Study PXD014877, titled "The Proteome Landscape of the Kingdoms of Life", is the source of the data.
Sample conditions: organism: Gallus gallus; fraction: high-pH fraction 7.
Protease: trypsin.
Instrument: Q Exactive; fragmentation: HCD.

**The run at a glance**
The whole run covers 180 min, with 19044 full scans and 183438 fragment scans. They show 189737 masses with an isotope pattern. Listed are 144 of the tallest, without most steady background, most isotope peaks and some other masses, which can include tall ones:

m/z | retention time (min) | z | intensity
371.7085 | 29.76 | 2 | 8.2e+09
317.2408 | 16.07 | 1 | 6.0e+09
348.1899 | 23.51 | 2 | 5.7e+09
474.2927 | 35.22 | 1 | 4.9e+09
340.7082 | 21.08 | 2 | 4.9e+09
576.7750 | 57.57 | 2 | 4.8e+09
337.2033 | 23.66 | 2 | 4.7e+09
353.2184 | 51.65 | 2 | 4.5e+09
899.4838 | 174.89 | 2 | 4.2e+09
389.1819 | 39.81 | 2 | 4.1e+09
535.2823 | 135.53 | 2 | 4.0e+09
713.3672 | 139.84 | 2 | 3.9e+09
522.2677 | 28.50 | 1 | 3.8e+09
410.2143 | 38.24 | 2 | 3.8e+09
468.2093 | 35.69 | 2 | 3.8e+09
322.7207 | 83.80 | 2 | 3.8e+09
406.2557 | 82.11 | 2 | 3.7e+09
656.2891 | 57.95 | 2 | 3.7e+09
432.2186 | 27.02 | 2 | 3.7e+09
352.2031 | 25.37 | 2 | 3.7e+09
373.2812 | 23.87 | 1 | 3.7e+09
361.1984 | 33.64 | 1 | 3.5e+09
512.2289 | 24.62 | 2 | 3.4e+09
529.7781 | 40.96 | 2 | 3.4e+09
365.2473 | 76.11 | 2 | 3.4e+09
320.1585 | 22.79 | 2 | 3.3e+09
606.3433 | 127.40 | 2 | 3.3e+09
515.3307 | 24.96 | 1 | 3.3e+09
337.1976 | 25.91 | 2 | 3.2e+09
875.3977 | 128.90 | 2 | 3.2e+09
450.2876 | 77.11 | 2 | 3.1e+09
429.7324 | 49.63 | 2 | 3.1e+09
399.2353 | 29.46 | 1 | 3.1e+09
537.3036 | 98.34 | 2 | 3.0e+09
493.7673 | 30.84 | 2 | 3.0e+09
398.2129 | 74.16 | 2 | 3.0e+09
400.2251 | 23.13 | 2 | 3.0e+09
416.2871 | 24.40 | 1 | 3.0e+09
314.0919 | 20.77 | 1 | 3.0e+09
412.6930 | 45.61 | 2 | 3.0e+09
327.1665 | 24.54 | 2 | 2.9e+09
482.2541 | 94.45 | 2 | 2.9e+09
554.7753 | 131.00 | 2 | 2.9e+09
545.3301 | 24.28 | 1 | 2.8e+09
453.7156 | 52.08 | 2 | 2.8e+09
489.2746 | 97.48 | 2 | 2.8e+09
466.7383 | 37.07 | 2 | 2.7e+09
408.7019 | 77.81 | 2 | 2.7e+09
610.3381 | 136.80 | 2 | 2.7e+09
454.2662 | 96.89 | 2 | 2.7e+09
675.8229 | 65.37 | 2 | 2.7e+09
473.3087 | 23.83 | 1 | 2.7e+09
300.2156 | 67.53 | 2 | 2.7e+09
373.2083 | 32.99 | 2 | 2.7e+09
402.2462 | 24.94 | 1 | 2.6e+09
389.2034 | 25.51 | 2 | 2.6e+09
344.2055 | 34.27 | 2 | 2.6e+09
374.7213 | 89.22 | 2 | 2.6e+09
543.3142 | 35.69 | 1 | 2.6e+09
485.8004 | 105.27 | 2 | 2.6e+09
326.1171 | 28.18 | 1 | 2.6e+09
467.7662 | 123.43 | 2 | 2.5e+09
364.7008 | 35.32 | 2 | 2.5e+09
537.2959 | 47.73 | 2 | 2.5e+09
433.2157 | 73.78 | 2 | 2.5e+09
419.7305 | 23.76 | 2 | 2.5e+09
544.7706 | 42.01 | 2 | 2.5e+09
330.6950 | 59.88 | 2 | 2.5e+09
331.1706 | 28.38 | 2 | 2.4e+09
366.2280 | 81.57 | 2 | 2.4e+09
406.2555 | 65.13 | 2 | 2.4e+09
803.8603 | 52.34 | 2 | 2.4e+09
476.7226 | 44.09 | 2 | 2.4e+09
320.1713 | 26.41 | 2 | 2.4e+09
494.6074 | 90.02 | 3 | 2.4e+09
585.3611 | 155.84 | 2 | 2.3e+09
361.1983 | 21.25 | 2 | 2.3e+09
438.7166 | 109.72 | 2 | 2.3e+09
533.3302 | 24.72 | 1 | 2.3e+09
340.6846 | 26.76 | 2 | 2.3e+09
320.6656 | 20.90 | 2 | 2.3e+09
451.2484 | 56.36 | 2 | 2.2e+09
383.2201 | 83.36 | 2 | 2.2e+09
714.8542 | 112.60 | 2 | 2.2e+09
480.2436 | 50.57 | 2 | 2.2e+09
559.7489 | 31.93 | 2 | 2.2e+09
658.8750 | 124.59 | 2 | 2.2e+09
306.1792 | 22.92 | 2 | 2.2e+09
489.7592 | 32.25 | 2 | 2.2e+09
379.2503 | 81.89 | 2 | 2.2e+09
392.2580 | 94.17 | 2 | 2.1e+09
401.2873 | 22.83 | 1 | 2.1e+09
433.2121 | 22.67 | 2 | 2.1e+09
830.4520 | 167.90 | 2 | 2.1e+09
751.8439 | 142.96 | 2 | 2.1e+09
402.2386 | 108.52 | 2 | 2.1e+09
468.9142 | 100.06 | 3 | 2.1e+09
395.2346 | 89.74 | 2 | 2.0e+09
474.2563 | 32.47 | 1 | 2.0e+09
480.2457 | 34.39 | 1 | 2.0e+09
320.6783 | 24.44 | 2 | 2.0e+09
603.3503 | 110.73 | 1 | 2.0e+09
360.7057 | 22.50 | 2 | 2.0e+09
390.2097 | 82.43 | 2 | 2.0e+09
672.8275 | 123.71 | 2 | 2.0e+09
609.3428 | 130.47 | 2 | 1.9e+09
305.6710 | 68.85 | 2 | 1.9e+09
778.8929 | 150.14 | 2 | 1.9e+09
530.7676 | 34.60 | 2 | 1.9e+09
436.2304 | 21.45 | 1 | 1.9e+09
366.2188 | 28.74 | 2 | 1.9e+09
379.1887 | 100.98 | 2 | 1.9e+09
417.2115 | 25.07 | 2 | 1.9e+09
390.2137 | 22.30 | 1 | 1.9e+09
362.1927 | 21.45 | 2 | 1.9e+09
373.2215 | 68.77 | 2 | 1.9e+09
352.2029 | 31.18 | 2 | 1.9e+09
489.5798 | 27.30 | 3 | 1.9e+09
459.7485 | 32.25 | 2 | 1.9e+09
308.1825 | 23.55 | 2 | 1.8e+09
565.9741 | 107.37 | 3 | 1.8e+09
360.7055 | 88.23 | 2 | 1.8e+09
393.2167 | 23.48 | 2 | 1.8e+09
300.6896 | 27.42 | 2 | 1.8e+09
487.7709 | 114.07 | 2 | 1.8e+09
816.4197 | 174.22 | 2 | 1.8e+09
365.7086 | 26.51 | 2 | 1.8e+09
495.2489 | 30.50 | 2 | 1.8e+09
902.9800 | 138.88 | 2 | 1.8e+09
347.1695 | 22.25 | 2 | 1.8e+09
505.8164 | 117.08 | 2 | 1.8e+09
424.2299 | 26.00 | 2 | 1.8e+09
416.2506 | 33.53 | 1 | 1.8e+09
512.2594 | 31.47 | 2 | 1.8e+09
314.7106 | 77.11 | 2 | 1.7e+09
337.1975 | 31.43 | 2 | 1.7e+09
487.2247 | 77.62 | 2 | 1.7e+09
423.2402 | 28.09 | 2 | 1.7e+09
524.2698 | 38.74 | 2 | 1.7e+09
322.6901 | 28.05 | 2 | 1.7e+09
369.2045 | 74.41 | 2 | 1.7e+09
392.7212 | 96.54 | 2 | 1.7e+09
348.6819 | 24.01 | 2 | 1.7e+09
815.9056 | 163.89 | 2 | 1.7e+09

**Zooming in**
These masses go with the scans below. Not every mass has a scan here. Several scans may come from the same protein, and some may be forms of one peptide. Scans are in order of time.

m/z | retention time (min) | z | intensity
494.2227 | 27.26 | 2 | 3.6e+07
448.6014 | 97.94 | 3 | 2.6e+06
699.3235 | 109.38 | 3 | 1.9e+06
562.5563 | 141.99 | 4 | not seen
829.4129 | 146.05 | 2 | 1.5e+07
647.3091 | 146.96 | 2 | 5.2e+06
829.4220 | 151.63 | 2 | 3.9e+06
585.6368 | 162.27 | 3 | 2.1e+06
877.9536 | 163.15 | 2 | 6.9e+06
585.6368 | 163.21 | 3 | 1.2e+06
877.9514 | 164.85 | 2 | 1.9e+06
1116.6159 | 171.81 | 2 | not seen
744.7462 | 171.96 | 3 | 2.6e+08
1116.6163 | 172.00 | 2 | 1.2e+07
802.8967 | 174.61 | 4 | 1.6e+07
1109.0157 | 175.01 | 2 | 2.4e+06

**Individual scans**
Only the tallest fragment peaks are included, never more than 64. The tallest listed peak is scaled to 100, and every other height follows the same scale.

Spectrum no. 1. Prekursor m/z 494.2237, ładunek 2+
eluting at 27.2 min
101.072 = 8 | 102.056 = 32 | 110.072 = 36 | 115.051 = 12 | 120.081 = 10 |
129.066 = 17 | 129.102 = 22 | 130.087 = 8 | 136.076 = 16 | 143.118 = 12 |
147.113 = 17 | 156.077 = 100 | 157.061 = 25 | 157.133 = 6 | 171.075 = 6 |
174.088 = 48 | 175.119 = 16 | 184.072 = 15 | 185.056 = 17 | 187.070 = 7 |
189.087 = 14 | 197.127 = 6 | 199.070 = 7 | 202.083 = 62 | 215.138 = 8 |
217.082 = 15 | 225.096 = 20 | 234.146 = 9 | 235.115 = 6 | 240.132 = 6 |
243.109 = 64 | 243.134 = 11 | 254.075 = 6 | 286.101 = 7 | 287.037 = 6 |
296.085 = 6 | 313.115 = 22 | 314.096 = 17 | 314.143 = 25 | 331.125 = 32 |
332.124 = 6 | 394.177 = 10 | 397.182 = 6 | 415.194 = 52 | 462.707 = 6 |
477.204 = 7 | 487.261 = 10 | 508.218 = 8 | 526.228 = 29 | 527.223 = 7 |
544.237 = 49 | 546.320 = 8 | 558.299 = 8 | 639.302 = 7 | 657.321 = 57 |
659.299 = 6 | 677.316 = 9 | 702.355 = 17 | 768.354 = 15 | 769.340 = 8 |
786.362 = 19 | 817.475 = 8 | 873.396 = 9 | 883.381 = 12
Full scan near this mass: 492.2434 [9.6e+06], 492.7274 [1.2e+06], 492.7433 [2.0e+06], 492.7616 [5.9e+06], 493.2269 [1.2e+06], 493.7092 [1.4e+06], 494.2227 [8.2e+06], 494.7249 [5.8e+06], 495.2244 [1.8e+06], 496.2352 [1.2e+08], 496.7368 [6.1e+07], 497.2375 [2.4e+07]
Top hit: NSELETASH (high)
Fragment matches: E immonium 102.056, H immonium 110.072, y1 156.077, a2 174.088, b2-H2O 184.072, b2-NH3 185.056, internal SE-CO 189.087, internal SE-H2O 199.070, b2 202.083, internal EL-CO 215.138, internal SE 217.082, y2-H2O 225.096, y2 243.109, internal EL 243.134, b3-H2O 313.115, b3-NH3 314.096, y3 314.143, b3 331.125, y4-H2O 397.182, y4 415.194, y5-H2O 526.228, y5 544.237, y6 657.321, y7-H2O 768.354, y7 786.362, y8 873.396

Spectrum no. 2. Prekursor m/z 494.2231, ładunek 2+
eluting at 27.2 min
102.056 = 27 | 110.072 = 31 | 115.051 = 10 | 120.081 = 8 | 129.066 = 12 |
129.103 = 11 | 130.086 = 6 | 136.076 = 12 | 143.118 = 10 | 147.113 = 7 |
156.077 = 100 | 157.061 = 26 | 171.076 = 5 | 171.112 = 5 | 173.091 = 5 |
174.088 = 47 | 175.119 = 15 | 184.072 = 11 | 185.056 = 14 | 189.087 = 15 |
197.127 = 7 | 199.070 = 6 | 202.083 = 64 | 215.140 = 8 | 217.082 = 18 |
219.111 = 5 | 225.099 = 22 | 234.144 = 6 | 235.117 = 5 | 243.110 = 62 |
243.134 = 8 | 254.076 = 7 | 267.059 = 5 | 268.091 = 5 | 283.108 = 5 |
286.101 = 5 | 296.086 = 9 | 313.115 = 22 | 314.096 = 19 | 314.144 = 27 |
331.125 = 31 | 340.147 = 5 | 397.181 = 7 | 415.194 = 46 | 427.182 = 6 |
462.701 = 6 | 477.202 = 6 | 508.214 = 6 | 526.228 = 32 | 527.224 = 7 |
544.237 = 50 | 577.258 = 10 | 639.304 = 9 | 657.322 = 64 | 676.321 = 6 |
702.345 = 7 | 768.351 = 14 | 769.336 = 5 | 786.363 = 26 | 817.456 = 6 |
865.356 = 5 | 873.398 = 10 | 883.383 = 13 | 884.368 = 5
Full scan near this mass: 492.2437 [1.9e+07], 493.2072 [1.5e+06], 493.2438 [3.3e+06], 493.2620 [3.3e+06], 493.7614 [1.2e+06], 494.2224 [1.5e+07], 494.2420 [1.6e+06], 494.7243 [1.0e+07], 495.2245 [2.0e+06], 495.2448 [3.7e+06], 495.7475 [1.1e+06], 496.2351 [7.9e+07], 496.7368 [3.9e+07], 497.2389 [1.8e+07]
Same precursor as scan 1 and at about the same time. Shared peaks include that scan's y1, y2, y3, y4, y5, y6, y7 and y8.
Top hit: NSELETASH (high)
Fragment matches: E immonium 102.056, H immonium 110.072, y1 156.077, internal TA 173.091, a2 174.088, b2-H2O 184.072, b2-NH3 185.056, internal SE-CO 189.087, internal SE-H2O 199.070, b2 202.083, internal EL-CO 215.140, internal SE 217.082, y2-H2O 225.099, y2 243.110, internal EL 243.134, b3-H2O 313.115, b3-NH3 314.096, y3 314.144, b3 331.125, y4-H2O 397.181, y4 415.194, b4-NH3 427.182, y5-H2O 526.228, y5 544.237, y6-H2O 639.304, y6 657.322, y7-H2O 768.351, y7 786.363, y8 873.398

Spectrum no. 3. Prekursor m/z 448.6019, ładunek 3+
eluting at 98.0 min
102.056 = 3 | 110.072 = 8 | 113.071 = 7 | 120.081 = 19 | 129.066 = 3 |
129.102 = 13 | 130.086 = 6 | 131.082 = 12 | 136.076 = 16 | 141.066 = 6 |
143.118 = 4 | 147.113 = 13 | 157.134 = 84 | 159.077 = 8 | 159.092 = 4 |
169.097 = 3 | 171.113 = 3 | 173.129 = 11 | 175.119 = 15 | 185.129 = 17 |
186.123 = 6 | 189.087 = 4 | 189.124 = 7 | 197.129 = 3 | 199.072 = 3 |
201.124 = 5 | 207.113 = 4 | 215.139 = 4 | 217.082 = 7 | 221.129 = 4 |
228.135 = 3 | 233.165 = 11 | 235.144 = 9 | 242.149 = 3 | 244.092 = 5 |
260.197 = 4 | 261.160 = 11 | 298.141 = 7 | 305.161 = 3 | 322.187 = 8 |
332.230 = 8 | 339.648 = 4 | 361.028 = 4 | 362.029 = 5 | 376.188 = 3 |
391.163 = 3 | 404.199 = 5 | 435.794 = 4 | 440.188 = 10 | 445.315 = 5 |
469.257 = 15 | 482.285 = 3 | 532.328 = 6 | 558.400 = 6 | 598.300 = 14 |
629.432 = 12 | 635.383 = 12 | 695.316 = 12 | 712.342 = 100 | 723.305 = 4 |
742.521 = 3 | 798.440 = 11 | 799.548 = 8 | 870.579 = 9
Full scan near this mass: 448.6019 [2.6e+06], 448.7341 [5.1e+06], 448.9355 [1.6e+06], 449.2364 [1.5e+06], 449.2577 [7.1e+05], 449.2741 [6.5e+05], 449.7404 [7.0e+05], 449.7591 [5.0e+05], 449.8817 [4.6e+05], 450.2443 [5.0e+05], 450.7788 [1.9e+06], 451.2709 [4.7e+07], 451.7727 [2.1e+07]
Top hit: GTDTVAGIALIK[+57.0215]K (medium); else GTDTVAGLALIK[+57.0215]K (very low)
Fragment matches, taking the likeliest candidate: y1-H2O 129.102, y1-NH3 130.086, a2 131.082, b2-H2O 141.066, y1 147.113, b2 159.077, y2 332.230, y8++ 435.794, y3 445.315, y4 558.400, y5 629.432, y12-NH3++ 635.383, y6 742.521, y7 799.548, y8 870.579

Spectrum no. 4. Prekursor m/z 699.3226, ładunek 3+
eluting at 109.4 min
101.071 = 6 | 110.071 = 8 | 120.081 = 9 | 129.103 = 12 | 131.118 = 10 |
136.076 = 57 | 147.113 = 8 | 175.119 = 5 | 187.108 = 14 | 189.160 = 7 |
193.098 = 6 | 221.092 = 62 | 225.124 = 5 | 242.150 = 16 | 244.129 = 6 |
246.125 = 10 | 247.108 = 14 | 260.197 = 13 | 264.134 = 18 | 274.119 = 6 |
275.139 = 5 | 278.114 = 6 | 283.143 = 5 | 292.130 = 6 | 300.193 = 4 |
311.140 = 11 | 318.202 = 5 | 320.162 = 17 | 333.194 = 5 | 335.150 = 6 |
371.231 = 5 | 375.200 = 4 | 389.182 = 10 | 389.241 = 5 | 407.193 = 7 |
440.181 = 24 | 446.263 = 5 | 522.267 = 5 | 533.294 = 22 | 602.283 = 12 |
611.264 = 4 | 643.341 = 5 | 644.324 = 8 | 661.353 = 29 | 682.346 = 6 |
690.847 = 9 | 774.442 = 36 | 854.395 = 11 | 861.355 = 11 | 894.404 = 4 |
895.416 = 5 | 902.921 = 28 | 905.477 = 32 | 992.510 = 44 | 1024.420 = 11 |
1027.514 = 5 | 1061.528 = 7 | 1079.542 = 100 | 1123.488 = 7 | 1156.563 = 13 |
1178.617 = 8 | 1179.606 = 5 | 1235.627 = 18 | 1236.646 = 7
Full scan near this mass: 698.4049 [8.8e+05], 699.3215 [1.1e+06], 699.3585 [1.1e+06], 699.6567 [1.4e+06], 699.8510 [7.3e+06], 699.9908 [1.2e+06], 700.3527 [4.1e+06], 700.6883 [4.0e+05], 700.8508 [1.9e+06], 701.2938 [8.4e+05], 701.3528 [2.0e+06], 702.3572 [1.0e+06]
Top hit: QYPPNTSK[+57.0215]VYSYFEC[+57.0215]R (medium)
Fragment matches: a1 101.071, F immonium 120.081, Y immonium 136.076, y1 175.119, a2 264.134, b2-H2O 274.119, b2 292.130, y2 335.150, b3 389.182, internal YFE 440.181, y14+++ 602.283, y4 611.264, y13++ 854.395, y6 861.355, y14-NH3++ 894.404, y14++ 902.921, y7 1024.420, y8 1123.488

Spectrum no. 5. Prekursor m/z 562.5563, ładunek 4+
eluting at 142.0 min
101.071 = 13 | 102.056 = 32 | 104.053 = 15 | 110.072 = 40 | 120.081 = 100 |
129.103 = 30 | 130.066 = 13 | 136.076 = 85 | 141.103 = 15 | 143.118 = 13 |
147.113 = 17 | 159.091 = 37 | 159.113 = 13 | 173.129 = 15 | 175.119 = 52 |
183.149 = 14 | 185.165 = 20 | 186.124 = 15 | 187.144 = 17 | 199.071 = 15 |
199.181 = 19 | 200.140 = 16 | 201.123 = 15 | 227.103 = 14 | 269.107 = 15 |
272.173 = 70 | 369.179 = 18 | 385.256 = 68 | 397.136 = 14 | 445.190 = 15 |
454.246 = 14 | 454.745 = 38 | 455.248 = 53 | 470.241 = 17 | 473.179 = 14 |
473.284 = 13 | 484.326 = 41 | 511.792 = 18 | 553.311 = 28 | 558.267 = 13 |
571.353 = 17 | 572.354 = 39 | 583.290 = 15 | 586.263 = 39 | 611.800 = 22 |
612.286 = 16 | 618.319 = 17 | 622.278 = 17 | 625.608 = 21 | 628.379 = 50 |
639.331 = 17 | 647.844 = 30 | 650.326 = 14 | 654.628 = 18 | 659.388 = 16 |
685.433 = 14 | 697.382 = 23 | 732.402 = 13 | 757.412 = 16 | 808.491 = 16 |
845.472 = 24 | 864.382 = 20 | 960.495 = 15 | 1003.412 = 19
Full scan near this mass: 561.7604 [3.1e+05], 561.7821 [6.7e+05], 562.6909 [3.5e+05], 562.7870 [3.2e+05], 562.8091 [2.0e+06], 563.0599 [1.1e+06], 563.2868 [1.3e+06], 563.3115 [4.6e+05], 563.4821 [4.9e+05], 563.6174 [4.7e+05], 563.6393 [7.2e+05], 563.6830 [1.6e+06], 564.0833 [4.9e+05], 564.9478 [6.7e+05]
Top hit: YDGHLPIEIK[+57.0215]AVPEGSVIPR (low); else YDGHLPIE[+57.0215]IKAVPEGSVIPR (very low)
Fragment matches, taking the likeliest candidate: E immonium 102.056, H immonium 110.072, Y immonium 136.076, y1 175.119, y2 272.173, y3 385.256, b4 473.179, y4 484.326, a5 558.267, y5 571.353, b5 586.263, y6 628.379, b11-NH3++ 639.331, b11++ 647.844, b12++ 697.382

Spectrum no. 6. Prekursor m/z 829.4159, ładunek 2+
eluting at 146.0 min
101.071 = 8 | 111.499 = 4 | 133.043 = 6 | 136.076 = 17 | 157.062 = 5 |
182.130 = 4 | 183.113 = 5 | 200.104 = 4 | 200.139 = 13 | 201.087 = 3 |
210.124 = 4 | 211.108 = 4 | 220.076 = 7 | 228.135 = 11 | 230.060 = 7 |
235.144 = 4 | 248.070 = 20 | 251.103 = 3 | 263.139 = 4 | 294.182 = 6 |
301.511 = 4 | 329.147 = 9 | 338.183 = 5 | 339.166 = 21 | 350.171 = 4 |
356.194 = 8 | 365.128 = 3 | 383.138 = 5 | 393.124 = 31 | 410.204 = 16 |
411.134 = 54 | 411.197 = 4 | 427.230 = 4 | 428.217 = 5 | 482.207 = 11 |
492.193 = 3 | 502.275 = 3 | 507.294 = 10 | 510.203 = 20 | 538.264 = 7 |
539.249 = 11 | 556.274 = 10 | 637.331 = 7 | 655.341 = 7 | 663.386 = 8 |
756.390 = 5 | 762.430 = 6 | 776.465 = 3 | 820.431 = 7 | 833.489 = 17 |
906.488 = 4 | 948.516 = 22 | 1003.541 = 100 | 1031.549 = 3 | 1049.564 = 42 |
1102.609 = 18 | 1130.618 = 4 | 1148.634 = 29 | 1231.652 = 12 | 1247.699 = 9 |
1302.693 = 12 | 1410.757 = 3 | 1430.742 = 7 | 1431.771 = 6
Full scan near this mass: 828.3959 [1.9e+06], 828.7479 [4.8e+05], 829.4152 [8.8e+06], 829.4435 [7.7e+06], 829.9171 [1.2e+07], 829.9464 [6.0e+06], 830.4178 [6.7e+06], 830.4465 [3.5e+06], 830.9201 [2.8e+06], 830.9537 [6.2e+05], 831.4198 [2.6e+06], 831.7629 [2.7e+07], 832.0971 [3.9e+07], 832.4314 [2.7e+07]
Top hit: C[+57.0215]SYVVTN[+0.9840]GLGVNVFK (high)
Fragment matches: a1 133.043, Y immonium 136.076, a2 220.076, internal GLG 228.135, b2-H2O 230.060, internal YV-CO 235.144, b2 248.070, internal SY 251.103, internal YV 263.139, y2 294.182, internal SYV 350.171, a3 383.138, b3-H2O 393.124, b3 411.134, a4 482.207, b4-H2O 492.193, y4 507.294, b4 510.203, y6 663.386, y7 776.465, y8 833.489, y9 948.516, y10-H2O 1031.549, y10 1049.564, y11-H2O 1130.618, y11 1148.634, y12 1247.699, y13 1410.757

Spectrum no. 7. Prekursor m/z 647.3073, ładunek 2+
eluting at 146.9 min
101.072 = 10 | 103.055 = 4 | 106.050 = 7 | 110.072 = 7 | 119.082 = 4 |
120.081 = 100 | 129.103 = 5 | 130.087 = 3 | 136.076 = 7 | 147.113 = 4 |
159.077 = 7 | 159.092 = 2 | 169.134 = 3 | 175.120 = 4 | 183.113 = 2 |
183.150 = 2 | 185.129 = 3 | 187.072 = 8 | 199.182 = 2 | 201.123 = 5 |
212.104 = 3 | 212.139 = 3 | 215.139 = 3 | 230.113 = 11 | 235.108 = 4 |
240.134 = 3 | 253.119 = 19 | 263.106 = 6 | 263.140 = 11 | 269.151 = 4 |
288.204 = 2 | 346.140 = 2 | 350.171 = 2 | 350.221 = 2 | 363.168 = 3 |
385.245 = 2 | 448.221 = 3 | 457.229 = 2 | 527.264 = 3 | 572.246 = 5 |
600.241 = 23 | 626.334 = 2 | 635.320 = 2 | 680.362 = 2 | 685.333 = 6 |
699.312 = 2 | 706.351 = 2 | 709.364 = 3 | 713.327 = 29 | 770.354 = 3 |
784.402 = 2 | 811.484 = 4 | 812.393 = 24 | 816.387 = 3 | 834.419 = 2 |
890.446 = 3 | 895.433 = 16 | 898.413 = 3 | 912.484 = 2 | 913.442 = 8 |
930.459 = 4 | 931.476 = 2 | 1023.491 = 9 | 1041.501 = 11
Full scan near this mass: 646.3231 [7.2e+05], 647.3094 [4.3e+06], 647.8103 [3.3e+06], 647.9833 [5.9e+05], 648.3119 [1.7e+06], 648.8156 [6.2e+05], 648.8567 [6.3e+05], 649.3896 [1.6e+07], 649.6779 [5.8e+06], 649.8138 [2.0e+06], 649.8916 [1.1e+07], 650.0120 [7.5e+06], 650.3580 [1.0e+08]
Top hit: DAFEHIVTQFS (high)
Fragment matches: Q immonium 101.072, y1 106.050, H immonium 110.072, F immonium 120.081, a2 159.077, internal VT-H2O 183.113, b2 187.072, internal VT 201.123, internal TQ-H2O 212.104, internal TQ 230.113, y2-H2O 235.108, y2 253.119, internal HIV 350.221, y3-H2O 363.168, b8-H2O++ 448.221, b8++ 457.229, internal FEHI 527.264, a5 572.246, b5 600.241, a6 685.333, b6 713.327, a7 784.402, b7 812.393, b8-H2O 895.433, b8 913.442, b9-H2O 1023.491, b9 1041.501

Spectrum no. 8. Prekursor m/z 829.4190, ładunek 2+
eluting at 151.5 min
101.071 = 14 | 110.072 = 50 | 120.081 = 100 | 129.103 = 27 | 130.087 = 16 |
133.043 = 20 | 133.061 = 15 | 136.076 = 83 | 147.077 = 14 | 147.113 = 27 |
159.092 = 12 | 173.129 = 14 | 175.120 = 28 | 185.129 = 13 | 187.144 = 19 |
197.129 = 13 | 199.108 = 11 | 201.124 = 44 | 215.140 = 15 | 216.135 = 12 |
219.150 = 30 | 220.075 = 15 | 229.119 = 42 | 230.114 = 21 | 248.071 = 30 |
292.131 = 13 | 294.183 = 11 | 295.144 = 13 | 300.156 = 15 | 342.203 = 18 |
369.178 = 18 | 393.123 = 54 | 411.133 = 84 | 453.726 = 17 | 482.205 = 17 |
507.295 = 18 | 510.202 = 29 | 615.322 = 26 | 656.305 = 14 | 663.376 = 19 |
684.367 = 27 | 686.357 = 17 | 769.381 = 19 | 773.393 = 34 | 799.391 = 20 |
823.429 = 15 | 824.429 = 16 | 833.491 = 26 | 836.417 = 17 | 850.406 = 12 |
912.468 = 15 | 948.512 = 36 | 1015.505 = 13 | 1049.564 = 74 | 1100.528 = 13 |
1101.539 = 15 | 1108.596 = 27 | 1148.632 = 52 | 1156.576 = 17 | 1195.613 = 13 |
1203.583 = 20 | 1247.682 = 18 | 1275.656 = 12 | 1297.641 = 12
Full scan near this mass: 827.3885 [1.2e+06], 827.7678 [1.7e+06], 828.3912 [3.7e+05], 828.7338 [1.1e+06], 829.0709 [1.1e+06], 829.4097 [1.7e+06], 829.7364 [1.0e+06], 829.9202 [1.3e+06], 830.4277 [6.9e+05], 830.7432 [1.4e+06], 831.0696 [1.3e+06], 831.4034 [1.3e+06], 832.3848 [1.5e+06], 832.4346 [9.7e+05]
Same precursor as scan 6, but 5 min later. The peaks in common include that scan's b4, y2, y4, y6, y8, y9, y10 and y11.
Top hit: C[+57.0215]SYVVTN[+0.9840]GLGVNVFK (high)
Fragment matches: F immonium 120.081, y1-H2O 129.103, y1-NH3 130.087, a1 133.043, Y immonium 136.076, y1 147.113, internal VT-CO 173.129, internal VT 201.124, a2 220.075, b2 248.071, y2 294.183, b3-H2O 393.123, b3 411.133, a4 482.205, y4 507.295, b4 510.202, y6 663.376, y8 833.491, y9 948.512, y10 1049.564, y11 1148.632

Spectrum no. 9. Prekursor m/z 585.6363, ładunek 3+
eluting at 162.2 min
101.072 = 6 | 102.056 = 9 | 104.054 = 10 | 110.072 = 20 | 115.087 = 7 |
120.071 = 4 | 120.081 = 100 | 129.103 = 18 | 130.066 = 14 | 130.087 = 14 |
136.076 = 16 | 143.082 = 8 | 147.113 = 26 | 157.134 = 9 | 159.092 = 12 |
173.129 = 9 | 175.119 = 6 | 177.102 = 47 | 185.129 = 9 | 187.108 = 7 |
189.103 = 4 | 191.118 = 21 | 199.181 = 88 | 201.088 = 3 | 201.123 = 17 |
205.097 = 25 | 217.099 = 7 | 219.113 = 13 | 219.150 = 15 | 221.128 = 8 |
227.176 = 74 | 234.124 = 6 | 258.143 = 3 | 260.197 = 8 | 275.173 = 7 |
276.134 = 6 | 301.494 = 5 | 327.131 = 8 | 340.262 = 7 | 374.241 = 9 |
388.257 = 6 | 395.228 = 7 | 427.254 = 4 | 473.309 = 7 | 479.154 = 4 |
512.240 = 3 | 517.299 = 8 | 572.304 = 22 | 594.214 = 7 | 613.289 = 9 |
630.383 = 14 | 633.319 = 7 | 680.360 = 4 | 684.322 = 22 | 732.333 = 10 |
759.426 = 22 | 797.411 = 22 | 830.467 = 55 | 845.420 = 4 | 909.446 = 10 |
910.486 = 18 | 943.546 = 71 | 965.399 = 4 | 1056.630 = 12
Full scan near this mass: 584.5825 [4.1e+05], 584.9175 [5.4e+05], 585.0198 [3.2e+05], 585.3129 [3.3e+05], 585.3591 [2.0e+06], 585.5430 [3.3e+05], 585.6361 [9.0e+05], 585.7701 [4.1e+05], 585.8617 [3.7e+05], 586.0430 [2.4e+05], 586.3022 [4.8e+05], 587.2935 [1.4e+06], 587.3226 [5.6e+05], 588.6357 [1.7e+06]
Top hit: AAAGAEFNILLATDSYK (high)
Fragment matches: E immonium 102.056, a2 115.087, F immonium 120.081, y1-H2O 129.103, y1-NH3 130.087, Y immonium 136.076, b2 143.082, y1 147.113, internal ILL 340.262, y4 512.240, y5 613.289, y6 684.322, b8 732.333, y7 797.411, b9 845.420, y8 910.486

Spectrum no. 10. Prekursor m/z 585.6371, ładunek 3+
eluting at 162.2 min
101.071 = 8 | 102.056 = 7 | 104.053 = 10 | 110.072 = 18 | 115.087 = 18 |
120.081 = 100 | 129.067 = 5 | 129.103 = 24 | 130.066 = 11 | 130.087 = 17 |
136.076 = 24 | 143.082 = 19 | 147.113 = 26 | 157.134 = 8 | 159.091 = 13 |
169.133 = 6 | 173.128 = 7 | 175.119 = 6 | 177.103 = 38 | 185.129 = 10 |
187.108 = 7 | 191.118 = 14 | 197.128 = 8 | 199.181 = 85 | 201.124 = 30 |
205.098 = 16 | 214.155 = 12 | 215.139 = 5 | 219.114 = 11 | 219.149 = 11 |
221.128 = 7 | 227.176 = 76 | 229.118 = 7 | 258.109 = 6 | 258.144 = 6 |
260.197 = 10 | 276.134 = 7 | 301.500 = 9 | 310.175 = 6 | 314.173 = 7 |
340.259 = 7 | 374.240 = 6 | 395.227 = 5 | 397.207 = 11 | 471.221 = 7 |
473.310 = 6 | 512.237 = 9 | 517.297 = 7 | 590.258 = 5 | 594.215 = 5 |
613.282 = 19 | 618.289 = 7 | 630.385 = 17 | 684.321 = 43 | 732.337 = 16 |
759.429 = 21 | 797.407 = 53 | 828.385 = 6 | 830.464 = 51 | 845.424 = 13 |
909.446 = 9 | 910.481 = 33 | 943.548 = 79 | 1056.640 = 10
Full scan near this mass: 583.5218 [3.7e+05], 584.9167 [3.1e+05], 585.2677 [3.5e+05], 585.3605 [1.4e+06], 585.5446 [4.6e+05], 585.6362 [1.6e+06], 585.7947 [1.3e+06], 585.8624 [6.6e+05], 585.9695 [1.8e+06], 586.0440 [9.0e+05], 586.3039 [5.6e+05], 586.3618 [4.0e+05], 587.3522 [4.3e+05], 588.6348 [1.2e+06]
Same precursor as scan 9 and at about the same time. Shared peaks include scan 9's b8, b9, y1, y4, y5, y6, y7 and y8.
Top hit: AAAGAEFNILLATDSYK (high)
Fragment matches: E immonium 102.056, a2 115.087, F immonium 120.081, y1-H2O 129.103, y1-NH3 130.087, Y immonium 136.076, b2 143.082, y1 147.113, internal GAE 258.109, y2 310.175, internal ILL 340.259, y3 397.207, b6 471.221, y4 512.237, y5 613.282, b7 618.289, y6 684.321, b8 732.337, y7 797.407, b9-NH3 828.385, b9 845.424, y8 910.481

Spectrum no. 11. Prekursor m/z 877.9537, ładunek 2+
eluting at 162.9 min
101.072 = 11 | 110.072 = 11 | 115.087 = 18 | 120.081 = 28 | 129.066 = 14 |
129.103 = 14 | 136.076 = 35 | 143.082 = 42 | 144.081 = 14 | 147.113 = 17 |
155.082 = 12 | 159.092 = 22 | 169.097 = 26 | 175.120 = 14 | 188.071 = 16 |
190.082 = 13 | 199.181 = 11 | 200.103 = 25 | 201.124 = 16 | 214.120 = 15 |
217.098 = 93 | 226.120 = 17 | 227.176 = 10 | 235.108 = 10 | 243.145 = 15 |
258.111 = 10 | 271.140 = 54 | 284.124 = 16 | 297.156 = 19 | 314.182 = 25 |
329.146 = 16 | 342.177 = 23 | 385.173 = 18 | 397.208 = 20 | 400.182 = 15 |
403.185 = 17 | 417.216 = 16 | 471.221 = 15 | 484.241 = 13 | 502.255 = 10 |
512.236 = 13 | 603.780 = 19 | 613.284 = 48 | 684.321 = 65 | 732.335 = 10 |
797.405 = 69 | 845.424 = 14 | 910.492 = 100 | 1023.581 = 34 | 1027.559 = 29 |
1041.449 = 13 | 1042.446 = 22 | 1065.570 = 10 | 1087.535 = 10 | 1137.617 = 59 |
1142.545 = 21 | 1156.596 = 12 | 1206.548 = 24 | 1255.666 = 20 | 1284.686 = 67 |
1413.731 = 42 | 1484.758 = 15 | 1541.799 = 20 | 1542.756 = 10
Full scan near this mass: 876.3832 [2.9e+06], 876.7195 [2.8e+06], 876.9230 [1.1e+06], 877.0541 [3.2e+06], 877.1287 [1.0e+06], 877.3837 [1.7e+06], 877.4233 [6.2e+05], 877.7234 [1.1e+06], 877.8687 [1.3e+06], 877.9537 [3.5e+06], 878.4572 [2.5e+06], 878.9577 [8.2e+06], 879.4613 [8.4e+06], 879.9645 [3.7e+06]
The same neutral mass as scan 10, in a different charge state. Shared peaks include that scan's b9, y1, y3, y4, y5, y6, y7 and y8.
Top hit: AAAGAEFNILLATDSYK (high)
Fragment matches: internal AG-CO 101.072, a2 115.087, F immonium 120.081, internal AG 129.066, y1-H2O 129.103, Y immonium 136.076, b2 143.082, y1 147.113, internal IL-CO 199.181, internal AAG 200.103, b3 214.120, internal IL 227.176, a4 243.145, internal GAE 258.111, b4 271.140, a5 314.182, internal AGAE 329.146, b5 342.177, y3 397.208, b6 471.221, y4 512.236, y5 613.284, y6 684.321, b8 732.335, y7 797.405, b9 845.424, y8 910.492, y9 1023.581, y10 1137.617, y11 1284.686, y12 1413.731, y13 1484.758, y14 1541.799

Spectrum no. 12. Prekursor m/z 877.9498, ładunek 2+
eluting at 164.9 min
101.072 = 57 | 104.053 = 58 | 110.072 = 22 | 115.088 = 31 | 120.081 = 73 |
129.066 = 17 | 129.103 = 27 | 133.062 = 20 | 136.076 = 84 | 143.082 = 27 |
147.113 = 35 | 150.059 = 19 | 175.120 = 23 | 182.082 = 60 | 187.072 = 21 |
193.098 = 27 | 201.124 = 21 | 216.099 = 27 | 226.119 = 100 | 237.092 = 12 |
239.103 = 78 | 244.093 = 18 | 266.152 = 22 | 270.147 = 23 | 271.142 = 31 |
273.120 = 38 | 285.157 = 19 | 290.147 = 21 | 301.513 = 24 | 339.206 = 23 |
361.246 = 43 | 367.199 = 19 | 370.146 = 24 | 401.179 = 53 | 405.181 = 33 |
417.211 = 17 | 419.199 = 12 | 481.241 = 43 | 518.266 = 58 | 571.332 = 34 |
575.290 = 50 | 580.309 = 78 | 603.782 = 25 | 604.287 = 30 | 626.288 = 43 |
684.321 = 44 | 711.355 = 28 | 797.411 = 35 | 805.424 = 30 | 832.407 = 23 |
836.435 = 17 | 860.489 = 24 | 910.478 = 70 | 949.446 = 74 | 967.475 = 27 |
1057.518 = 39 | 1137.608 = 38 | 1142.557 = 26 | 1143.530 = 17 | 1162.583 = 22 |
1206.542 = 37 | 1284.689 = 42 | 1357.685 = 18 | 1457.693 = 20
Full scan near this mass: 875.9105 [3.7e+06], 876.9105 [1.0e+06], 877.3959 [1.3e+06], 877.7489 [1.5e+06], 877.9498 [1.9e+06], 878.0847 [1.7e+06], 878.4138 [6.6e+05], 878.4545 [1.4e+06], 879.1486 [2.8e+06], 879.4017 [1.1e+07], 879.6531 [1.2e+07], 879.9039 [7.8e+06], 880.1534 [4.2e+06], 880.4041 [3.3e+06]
The same neutral mass as scan 9, in a different charge state, but 3 min later. The peaks in common include scan 9's b2, y1, y6, y7 and y8.
Top hit: AAAGAEFNILLATDSYK (high)
Fragment matches: a2 115.088, F immonium 120.081, y1-H2O 129.103, Y immonium 136.076, b2 143.082, y1 147.113, b4 271.142, internal GAEF 405.181, y6 684.321, y7 797.411, y8 910.478, y10 1137.608, y11 1284.689

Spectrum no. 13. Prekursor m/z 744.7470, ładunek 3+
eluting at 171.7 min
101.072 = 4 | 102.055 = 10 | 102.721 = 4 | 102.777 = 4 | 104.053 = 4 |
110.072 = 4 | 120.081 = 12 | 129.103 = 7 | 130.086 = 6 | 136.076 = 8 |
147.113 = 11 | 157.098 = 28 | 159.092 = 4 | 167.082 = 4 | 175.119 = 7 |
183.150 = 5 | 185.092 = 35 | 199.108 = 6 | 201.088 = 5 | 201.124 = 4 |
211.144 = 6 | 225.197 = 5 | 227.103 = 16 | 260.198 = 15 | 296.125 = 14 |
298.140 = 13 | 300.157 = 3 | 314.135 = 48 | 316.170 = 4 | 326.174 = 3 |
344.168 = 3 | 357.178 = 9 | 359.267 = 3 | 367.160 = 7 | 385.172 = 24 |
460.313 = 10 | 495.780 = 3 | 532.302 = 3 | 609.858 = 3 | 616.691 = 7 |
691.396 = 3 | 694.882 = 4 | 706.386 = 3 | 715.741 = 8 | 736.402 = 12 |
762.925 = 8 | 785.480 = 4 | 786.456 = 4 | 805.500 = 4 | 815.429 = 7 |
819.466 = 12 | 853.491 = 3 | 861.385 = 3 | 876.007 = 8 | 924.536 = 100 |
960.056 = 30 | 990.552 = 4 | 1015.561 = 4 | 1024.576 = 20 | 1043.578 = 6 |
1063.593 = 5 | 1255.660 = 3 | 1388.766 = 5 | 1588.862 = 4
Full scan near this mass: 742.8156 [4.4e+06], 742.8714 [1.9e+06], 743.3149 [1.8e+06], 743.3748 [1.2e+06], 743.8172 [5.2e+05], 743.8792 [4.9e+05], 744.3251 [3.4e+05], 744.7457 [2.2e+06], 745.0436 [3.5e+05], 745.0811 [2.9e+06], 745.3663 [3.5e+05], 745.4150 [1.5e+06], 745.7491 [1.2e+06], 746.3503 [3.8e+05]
Top hit: SPEAPLIIRPDSGNPLDTVLK (high)
Fragment matches: E immonium 102.055, y1-H2O 129.103, y1-NH3 130.086, y1 147.113, a2 157.098, b2-H2O 167.082, internal PL-CO 183.150, b2 185.092, internal PE-CO 199.108, internal EA 201.088, internal TV 201.124, internal PL 211.144, internal PE 227.103, y2 260.198, b3-H2O 296.125, internal PEA 298.140, b3 314.135, internal PLD 326.174, a4 357.178, y3 359.267, b4-H2O 367.160, b4 385.172, y4 460.313, y13++ 706.386, y20+++ 715.741, y14++ 762.925, y7 785.480, y15++ 819.466, y16++ 876.007, y17++ 924.536, y18++ 960.056, y19-H2O++ 1015.561, y19++ 1024.576, y10 1043.578, y12 1255.660

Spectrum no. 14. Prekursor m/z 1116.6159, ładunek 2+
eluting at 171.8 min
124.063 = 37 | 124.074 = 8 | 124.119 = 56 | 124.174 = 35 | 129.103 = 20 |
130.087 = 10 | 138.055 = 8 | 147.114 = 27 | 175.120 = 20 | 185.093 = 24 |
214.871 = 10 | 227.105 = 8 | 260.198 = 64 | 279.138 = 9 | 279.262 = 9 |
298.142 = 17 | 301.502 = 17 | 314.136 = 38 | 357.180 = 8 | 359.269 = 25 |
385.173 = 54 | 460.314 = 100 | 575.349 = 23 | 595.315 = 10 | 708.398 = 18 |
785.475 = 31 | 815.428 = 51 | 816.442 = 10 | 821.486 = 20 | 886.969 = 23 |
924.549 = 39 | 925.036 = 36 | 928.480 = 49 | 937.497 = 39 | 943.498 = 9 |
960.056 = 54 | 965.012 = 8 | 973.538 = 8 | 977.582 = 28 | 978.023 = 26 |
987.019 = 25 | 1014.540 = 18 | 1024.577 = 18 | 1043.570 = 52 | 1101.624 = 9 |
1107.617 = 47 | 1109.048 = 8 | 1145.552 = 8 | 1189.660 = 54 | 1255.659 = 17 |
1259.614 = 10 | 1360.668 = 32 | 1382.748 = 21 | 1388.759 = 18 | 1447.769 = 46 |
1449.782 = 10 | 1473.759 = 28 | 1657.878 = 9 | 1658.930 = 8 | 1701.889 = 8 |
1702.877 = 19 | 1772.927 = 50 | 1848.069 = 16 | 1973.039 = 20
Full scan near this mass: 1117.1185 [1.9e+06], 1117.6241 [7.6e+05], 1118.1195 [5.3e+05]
The same neutral mass as scan 13, in a different charge state and at about the same time. Shared peaks include that scan's y3, y4, y7, y10, y12, y17++, y18++ and y19++.
Top hit: SPEAPLIIRPDSGNPLDTVLK (high)
Fragment matches: y1-H2O 129.103, y1-NH3 130.087, y1 147.114, b2 185.093, internal PE 227.105, y2 260.198, internal PEA 298.142, b3 314.136, a4 357.180, y3 359.269, b4 385.173, y4 460.314, y5 575.349, b6 595.315, b7 708.398, y7 785.475, b8 821.486, b17++ 886.969, y17++ 924.549, b18-H2O++ 928.480, b18++ 937.497, y18++ 960.056, b9 977.582, b19-H2O++ 978.023, b19++ 987.019, y19++ 1024.577, y10 1043.570, prec-H2O++ 1107.617, b11 1189.660, y12 1255.659, b14 1447.769, b16 1657.878, b17 1772.927, y17 1848.069, b19 1973.039

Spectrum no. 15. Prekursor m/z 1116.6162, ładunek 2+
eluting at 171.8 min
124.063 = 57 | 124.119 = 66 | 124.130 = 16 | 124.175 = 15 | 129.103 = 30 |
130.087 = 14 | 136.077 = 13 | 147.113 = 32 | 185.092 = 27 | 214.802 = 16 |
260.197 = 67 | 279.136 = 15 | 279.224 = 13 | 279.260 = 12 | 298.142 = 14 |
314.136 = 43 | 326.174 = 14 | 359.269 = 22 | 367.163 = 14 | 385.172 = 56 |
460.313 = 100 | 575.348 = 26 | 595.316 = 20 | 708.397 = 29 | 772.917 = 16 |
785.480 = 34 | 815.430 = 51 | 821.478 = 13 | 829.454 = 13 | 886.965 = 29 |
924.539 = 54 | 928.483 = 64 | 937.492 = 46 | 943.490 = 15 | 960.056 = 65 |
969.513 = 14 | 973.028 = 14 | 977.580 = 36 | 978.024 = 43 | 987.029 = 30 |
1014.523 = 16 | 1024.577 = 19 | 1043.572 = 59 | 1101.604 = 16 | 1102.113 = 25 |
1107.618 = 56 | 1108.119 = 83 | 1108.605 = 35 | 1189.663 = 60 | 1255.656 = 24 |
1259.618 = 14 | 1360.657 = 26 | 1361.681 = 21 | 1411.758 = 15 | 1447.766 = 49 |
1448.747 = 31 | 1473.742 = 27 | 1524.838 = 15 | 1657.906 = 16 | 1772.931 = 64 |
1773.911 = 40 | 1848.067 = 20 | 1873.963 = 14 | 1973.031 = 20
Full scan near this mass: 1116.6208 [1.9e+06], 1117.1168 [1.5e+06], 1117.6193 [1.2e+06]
The same precursor as scan 14 and at about the same time. Recurring here: scan 14's y5, y7, y10, y12, y17, y17++, y18++ and y19++.
Top hit: SPEAPLIIRPDSGNPLDTVLK (high)
Fragment matches: y1-H2O 129.103, y1-NH3 130.087, y1 147.113, b2 185.092, y2 260.197, internal PEA 298.142, b3 314.136, internal PLD 326.174, y3 359.269, b4-H2O 367.163, b4 385.172, y4 460.313, y5 575.348, b6 595.316, b7 708.397, b15++ 772.917, y7 785.480, b8 821.478, b16++ 829.454, b17++ 886.965, y17++ 924.539, b18-H2O++ 928.483, b18++ 937.492, y18++ 960.056, b9 977.580, b19-H2O++ 978.024, b19++ 987.029, y19++ 1024.577, y10 1043.572, prec-H2O++ 1107.618, prec-NH3++ 1108.119, b11 1189.663, y12 1255.656, y13 1411.758, b14 1447.766, y14 1524.838, b16 1657.906, b17 1772.931, y17 1848.067, b18 1873.963, b19 1973.031

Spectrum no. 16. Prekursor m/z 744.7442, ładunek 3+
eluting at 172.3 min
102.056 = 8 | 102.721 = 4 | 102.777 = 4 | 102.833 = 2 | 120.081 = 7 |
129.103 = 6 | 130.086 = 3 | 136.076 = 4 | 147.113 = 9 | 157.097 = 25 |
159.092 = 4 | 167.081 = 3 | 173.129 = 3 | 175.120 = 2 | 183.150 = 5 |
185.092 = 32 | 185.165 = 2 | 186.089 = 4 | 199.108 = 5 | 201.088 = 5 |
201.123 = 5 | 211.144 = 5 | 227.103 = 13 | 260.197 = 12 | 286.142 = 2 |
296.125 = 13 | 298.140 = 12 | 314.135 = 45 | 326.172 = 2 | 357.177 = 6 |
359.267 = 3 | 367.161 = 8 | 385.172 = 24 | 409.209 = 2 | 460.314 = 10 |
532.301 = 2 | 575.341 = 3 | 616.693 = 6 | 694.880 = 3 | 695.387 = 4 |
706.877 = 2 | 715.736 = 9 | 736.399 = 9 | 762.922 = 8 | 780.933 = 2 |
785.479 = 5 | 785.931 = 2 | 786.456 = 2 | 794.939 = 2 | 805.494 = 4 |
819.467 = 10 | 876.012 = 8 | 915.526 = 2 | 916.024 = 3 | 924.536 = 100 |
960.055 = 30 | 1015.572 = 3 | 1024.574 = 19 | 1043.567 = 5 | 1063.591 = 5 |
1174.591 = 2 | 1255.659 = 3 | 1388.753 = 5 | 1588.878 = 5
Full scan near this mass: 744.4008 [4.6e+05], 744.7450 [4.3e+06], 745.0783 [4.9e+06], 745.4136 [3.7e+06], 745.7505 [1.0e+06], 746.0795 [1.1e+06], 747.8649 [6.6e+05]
Same neutral mass as scan 14, in a different charge state and at about the same time. Recurring here: that scan's y4, y5, y7, y10, y12, y17++, y18++ and y19++.
Top hit: SPEAPLIIRPDSGNPLDTVLK (high)
Fragment matches: E immonium 102.056, y1-H2O 129.103, y1-NH3 130.086, y1 147.113, a2 157.097, b2-H2O 167.081, internal TV-CO 173.129, internal PL-CO 183.150, b2 185.092, internal PE-CO 199.108, internal EA 201.088, internal TV 201.123, internal PL 211.144, internal PE 227.103, y2 260.197, a3 286.142, b3-H2O 296.125, internal PEA 298.140, b3 314.135, internal PLD 326.172, a4 357.177, y3 359.267, b4-H2O 367.161, b4 385.172, y4 460.314, y5 575.341, y20+++ 715.736, y14++ 762.922, y7 785.479, y15++ 819.467, y16++ 876.012, y17-H2O++ 915.526, y17-NH3++ 916.024, y17++ 924.536, y18++ 960.055, y19-H2O++ 1015.572, y19++ 1024.574, y10 1043.567, y12 1255.659

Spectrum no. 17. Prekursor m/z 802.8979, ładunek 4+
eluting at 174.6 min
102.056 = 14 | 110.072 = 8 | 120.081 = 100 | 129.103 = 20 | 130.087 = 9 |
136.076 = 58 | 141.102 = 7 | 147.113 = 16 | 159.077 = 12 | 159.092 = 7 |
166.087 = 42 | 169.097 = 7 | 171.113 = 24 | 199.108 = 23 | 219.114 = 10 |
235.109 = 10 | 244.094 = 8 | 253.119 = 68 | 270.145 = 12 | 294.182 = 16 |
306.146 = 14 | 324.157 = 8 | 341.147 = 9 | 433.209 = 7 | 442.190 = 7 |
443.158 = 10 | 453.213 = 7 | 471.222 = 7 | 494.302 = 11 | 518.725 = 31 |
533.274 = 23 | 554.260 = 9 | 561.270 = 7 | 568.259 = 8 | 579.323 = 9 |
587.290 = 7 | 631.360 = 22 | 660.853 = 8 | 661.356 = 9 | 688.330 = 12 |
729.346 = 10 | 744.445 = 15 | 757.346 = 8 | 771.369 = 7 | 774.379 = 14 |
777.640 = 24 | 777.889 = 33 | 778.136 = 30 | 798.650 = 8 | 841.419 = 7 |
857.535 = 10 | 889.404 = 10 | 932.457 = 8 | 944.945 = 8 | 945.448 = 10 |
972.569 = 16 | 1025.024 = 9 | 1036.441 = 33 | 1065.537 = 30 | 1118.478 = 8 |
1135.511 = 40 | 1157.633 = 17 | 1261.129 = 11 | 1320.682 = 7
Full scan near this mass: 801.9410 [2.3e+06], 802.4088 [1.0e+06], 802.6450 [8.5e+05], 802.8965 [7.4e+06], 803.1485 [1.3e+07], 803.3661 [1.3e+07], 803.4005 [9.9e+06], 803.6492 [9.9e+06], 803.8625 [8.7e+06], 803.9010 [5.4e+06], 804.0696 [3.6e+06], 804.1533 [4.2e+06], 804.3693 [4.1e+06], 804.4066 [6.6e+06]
Top hit: TPAGDFVTLEEGKGDLEEYGQDLLHTVFK (high)
Fragment matches: E immonium 102.056, H immonium 110.072, F immonium 120.081, y1-H2O 129.103, y1-NH3 130.087, Y immonium 136.076, internal PA-CO 141.102, y1 147.113, internal PA 169.097, a2 171.113, b2 199.108, internal QD 244.094, b3 270.145, y2 294.182, internal PAGD 341.147, b5 442.190, y4 494.302, y10++ 579.323, y5 631.360, y11++ 660.853, y11++ M+1 661.356, b7 688.330, y6 744.445, b8-H2O 771.369, y28++++ 777.640, y28++++ M+1 777.889, y28++++ M+2 778.136, prec-NH3++++ 798.650, y7 857.535, y16++ 932.457, b18++ 944.945, b18++ M+1 945.448, y8 972.569, y18++ 1025.024, y10 1157.633, y22++ 1261.129, y11 1320.682

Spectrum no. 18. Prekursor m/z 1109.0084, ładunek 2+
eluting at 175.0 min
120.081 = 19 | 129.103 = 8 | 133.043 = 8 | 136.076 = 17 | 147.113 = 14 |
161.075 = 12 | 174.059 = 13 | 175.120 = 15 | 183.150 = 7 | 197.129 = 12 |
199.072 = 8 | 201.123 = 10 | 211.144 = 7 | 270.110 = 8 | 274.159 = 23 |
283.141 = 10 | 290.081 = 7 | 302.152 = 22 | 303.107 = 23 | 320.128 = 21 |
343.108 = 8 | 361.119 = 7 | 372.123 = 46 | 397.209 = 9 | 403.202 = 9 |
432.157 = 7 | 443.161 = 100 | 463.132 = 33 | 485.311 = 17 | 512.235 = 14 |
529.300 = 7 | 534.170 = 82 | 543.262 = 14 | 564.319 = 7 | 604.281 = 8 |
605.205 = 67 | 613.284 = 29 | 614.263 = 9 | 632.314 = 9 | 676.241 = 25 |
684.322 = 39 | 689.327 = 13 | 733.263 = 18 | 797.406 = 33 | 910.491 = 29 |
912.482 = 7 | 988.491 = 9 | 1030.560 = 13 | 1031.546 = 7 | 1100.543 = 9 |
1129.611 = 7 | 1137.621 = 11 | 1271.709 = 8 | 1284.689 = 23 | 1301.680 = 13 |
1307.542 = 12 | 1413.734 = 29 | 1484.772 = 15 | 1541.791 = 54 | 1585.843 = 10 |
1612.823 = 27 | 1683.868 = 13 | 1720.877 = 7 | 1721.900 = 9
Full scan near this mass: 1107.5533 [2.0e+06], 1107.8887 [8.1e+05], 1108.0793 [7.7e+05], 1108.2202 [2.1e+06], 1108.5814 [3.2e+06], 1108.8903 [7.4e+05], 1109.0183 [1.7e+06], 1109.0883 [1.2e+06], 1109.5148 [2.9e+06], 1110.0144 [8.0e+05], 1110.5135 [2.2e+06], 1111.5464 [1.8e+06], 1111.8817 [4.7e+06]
Compared with scan 11, the neutral mass is about 462.11 Da heavier. Recurring here: scan 11's y6, y7, y8, y10, y11, y12, y13 and y14. Moved by the same mass: that scan's b2 to 605.205 (b5 here), b3 to 676.241 (b6 here), b4 to 733.263 (b7 here), b9 to 1307.542 (b12 here).
Top hit: [+42.0106]-MEC[+57.0215]AAAGAEFNILLATDSYK (high)
Fragment matches: F immonium 120.081, y1-H2O 129.103, C(cam) immonium 133.043, Y immonium 136.076, y1 147.113, b1 174.059, internal EC[+57.0215] 290.081, internal EC[+57.0215]A-H2O 343.108, internal EC[+57.0215]A 361.119, y3 397.209, internal EC[+57.0215]AA 432.157, b3 463.132, y4 512.235, b4 534.170, b5 605.205, y5 613.284, b6 676.241, y6 684.322, b7 733.263, y7 797.406, y8 910.491, y10 1137.621, y11 1284.689, b12 1307.542, y12 1413.734, y13 1484.772, y14 1541.791, y15 1612.823, y16 1683.868

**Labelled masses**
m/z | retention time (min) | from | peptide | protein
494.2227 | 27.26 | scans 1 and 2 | NSELETASH | PBEF1
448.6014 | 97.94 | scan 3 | GTDTVAGIALIK[+57.0215]K (I or L uncertain) | PBEF1
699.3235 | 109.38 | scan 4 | QYPPNTSK[+57.0215]VYSYFEC[+57.0215]R (uncertain) | PBEF1, if the peptide is right
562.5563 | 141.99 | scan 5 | YDGHLPIEIK[+57.0215]AVPEGSVIPR (uncertain) | PBEF1, if the peptide is right
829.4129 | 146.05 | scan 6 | C[+57.0215]SYVVTN[+0.9840]GLGVNVFK | PBEF1
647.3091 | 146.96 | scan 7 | DAFEHIVTQFS | PBEF1
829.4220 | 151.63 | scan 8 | C[+57.0215]SYVVTN[+0.9840]GLGVNVFK | PBEF1
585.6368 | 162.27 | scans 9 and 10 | AAAGAEFNILLATDSYK | PBEF1
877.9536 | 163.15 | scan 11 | AAAGAEFNILLATDSYK | PBEF1
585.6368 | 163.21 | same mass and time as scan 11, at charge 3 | AAAGAEFNILLATDSYK | PBEF1
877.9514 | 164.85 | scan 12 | AAAGAEFNILLATDSYK | PBEF1
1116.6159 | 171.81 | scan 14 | SPEAPLIIRPDSGNPLDTVLK | PBEF1
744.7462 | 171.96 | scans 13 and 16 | SPEAPLIIRPDSGNPLDTVLK | PBEF1
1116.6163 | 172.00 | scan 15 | SPEAPLIIRPDSGNPLDTVLK | PBEF1
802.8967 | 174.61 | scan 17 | TPAGDFVTLEEGKGDLEEYGQDLLHTVFK | PBEF1
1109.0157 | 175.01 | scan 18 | [+42.0106]-MEC[+57.0215]AAAGAEFNILLATDSYK | PBEF1

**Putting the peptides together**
- Scans 1, 2, 3, 6, 7, 8, 9, 10, 11, 12, 13, 14, 15, 16, 17 and 18: 8 peptides of Nicotinamide phosphoribosyltransferase (PBEF1, Q58I02). These scans cover residues 1-20, 218-230, 261-271, 304-324, 402-416, 436-464 and 485-493 of its 493 residues. Scans 4 and 5 may belong here too.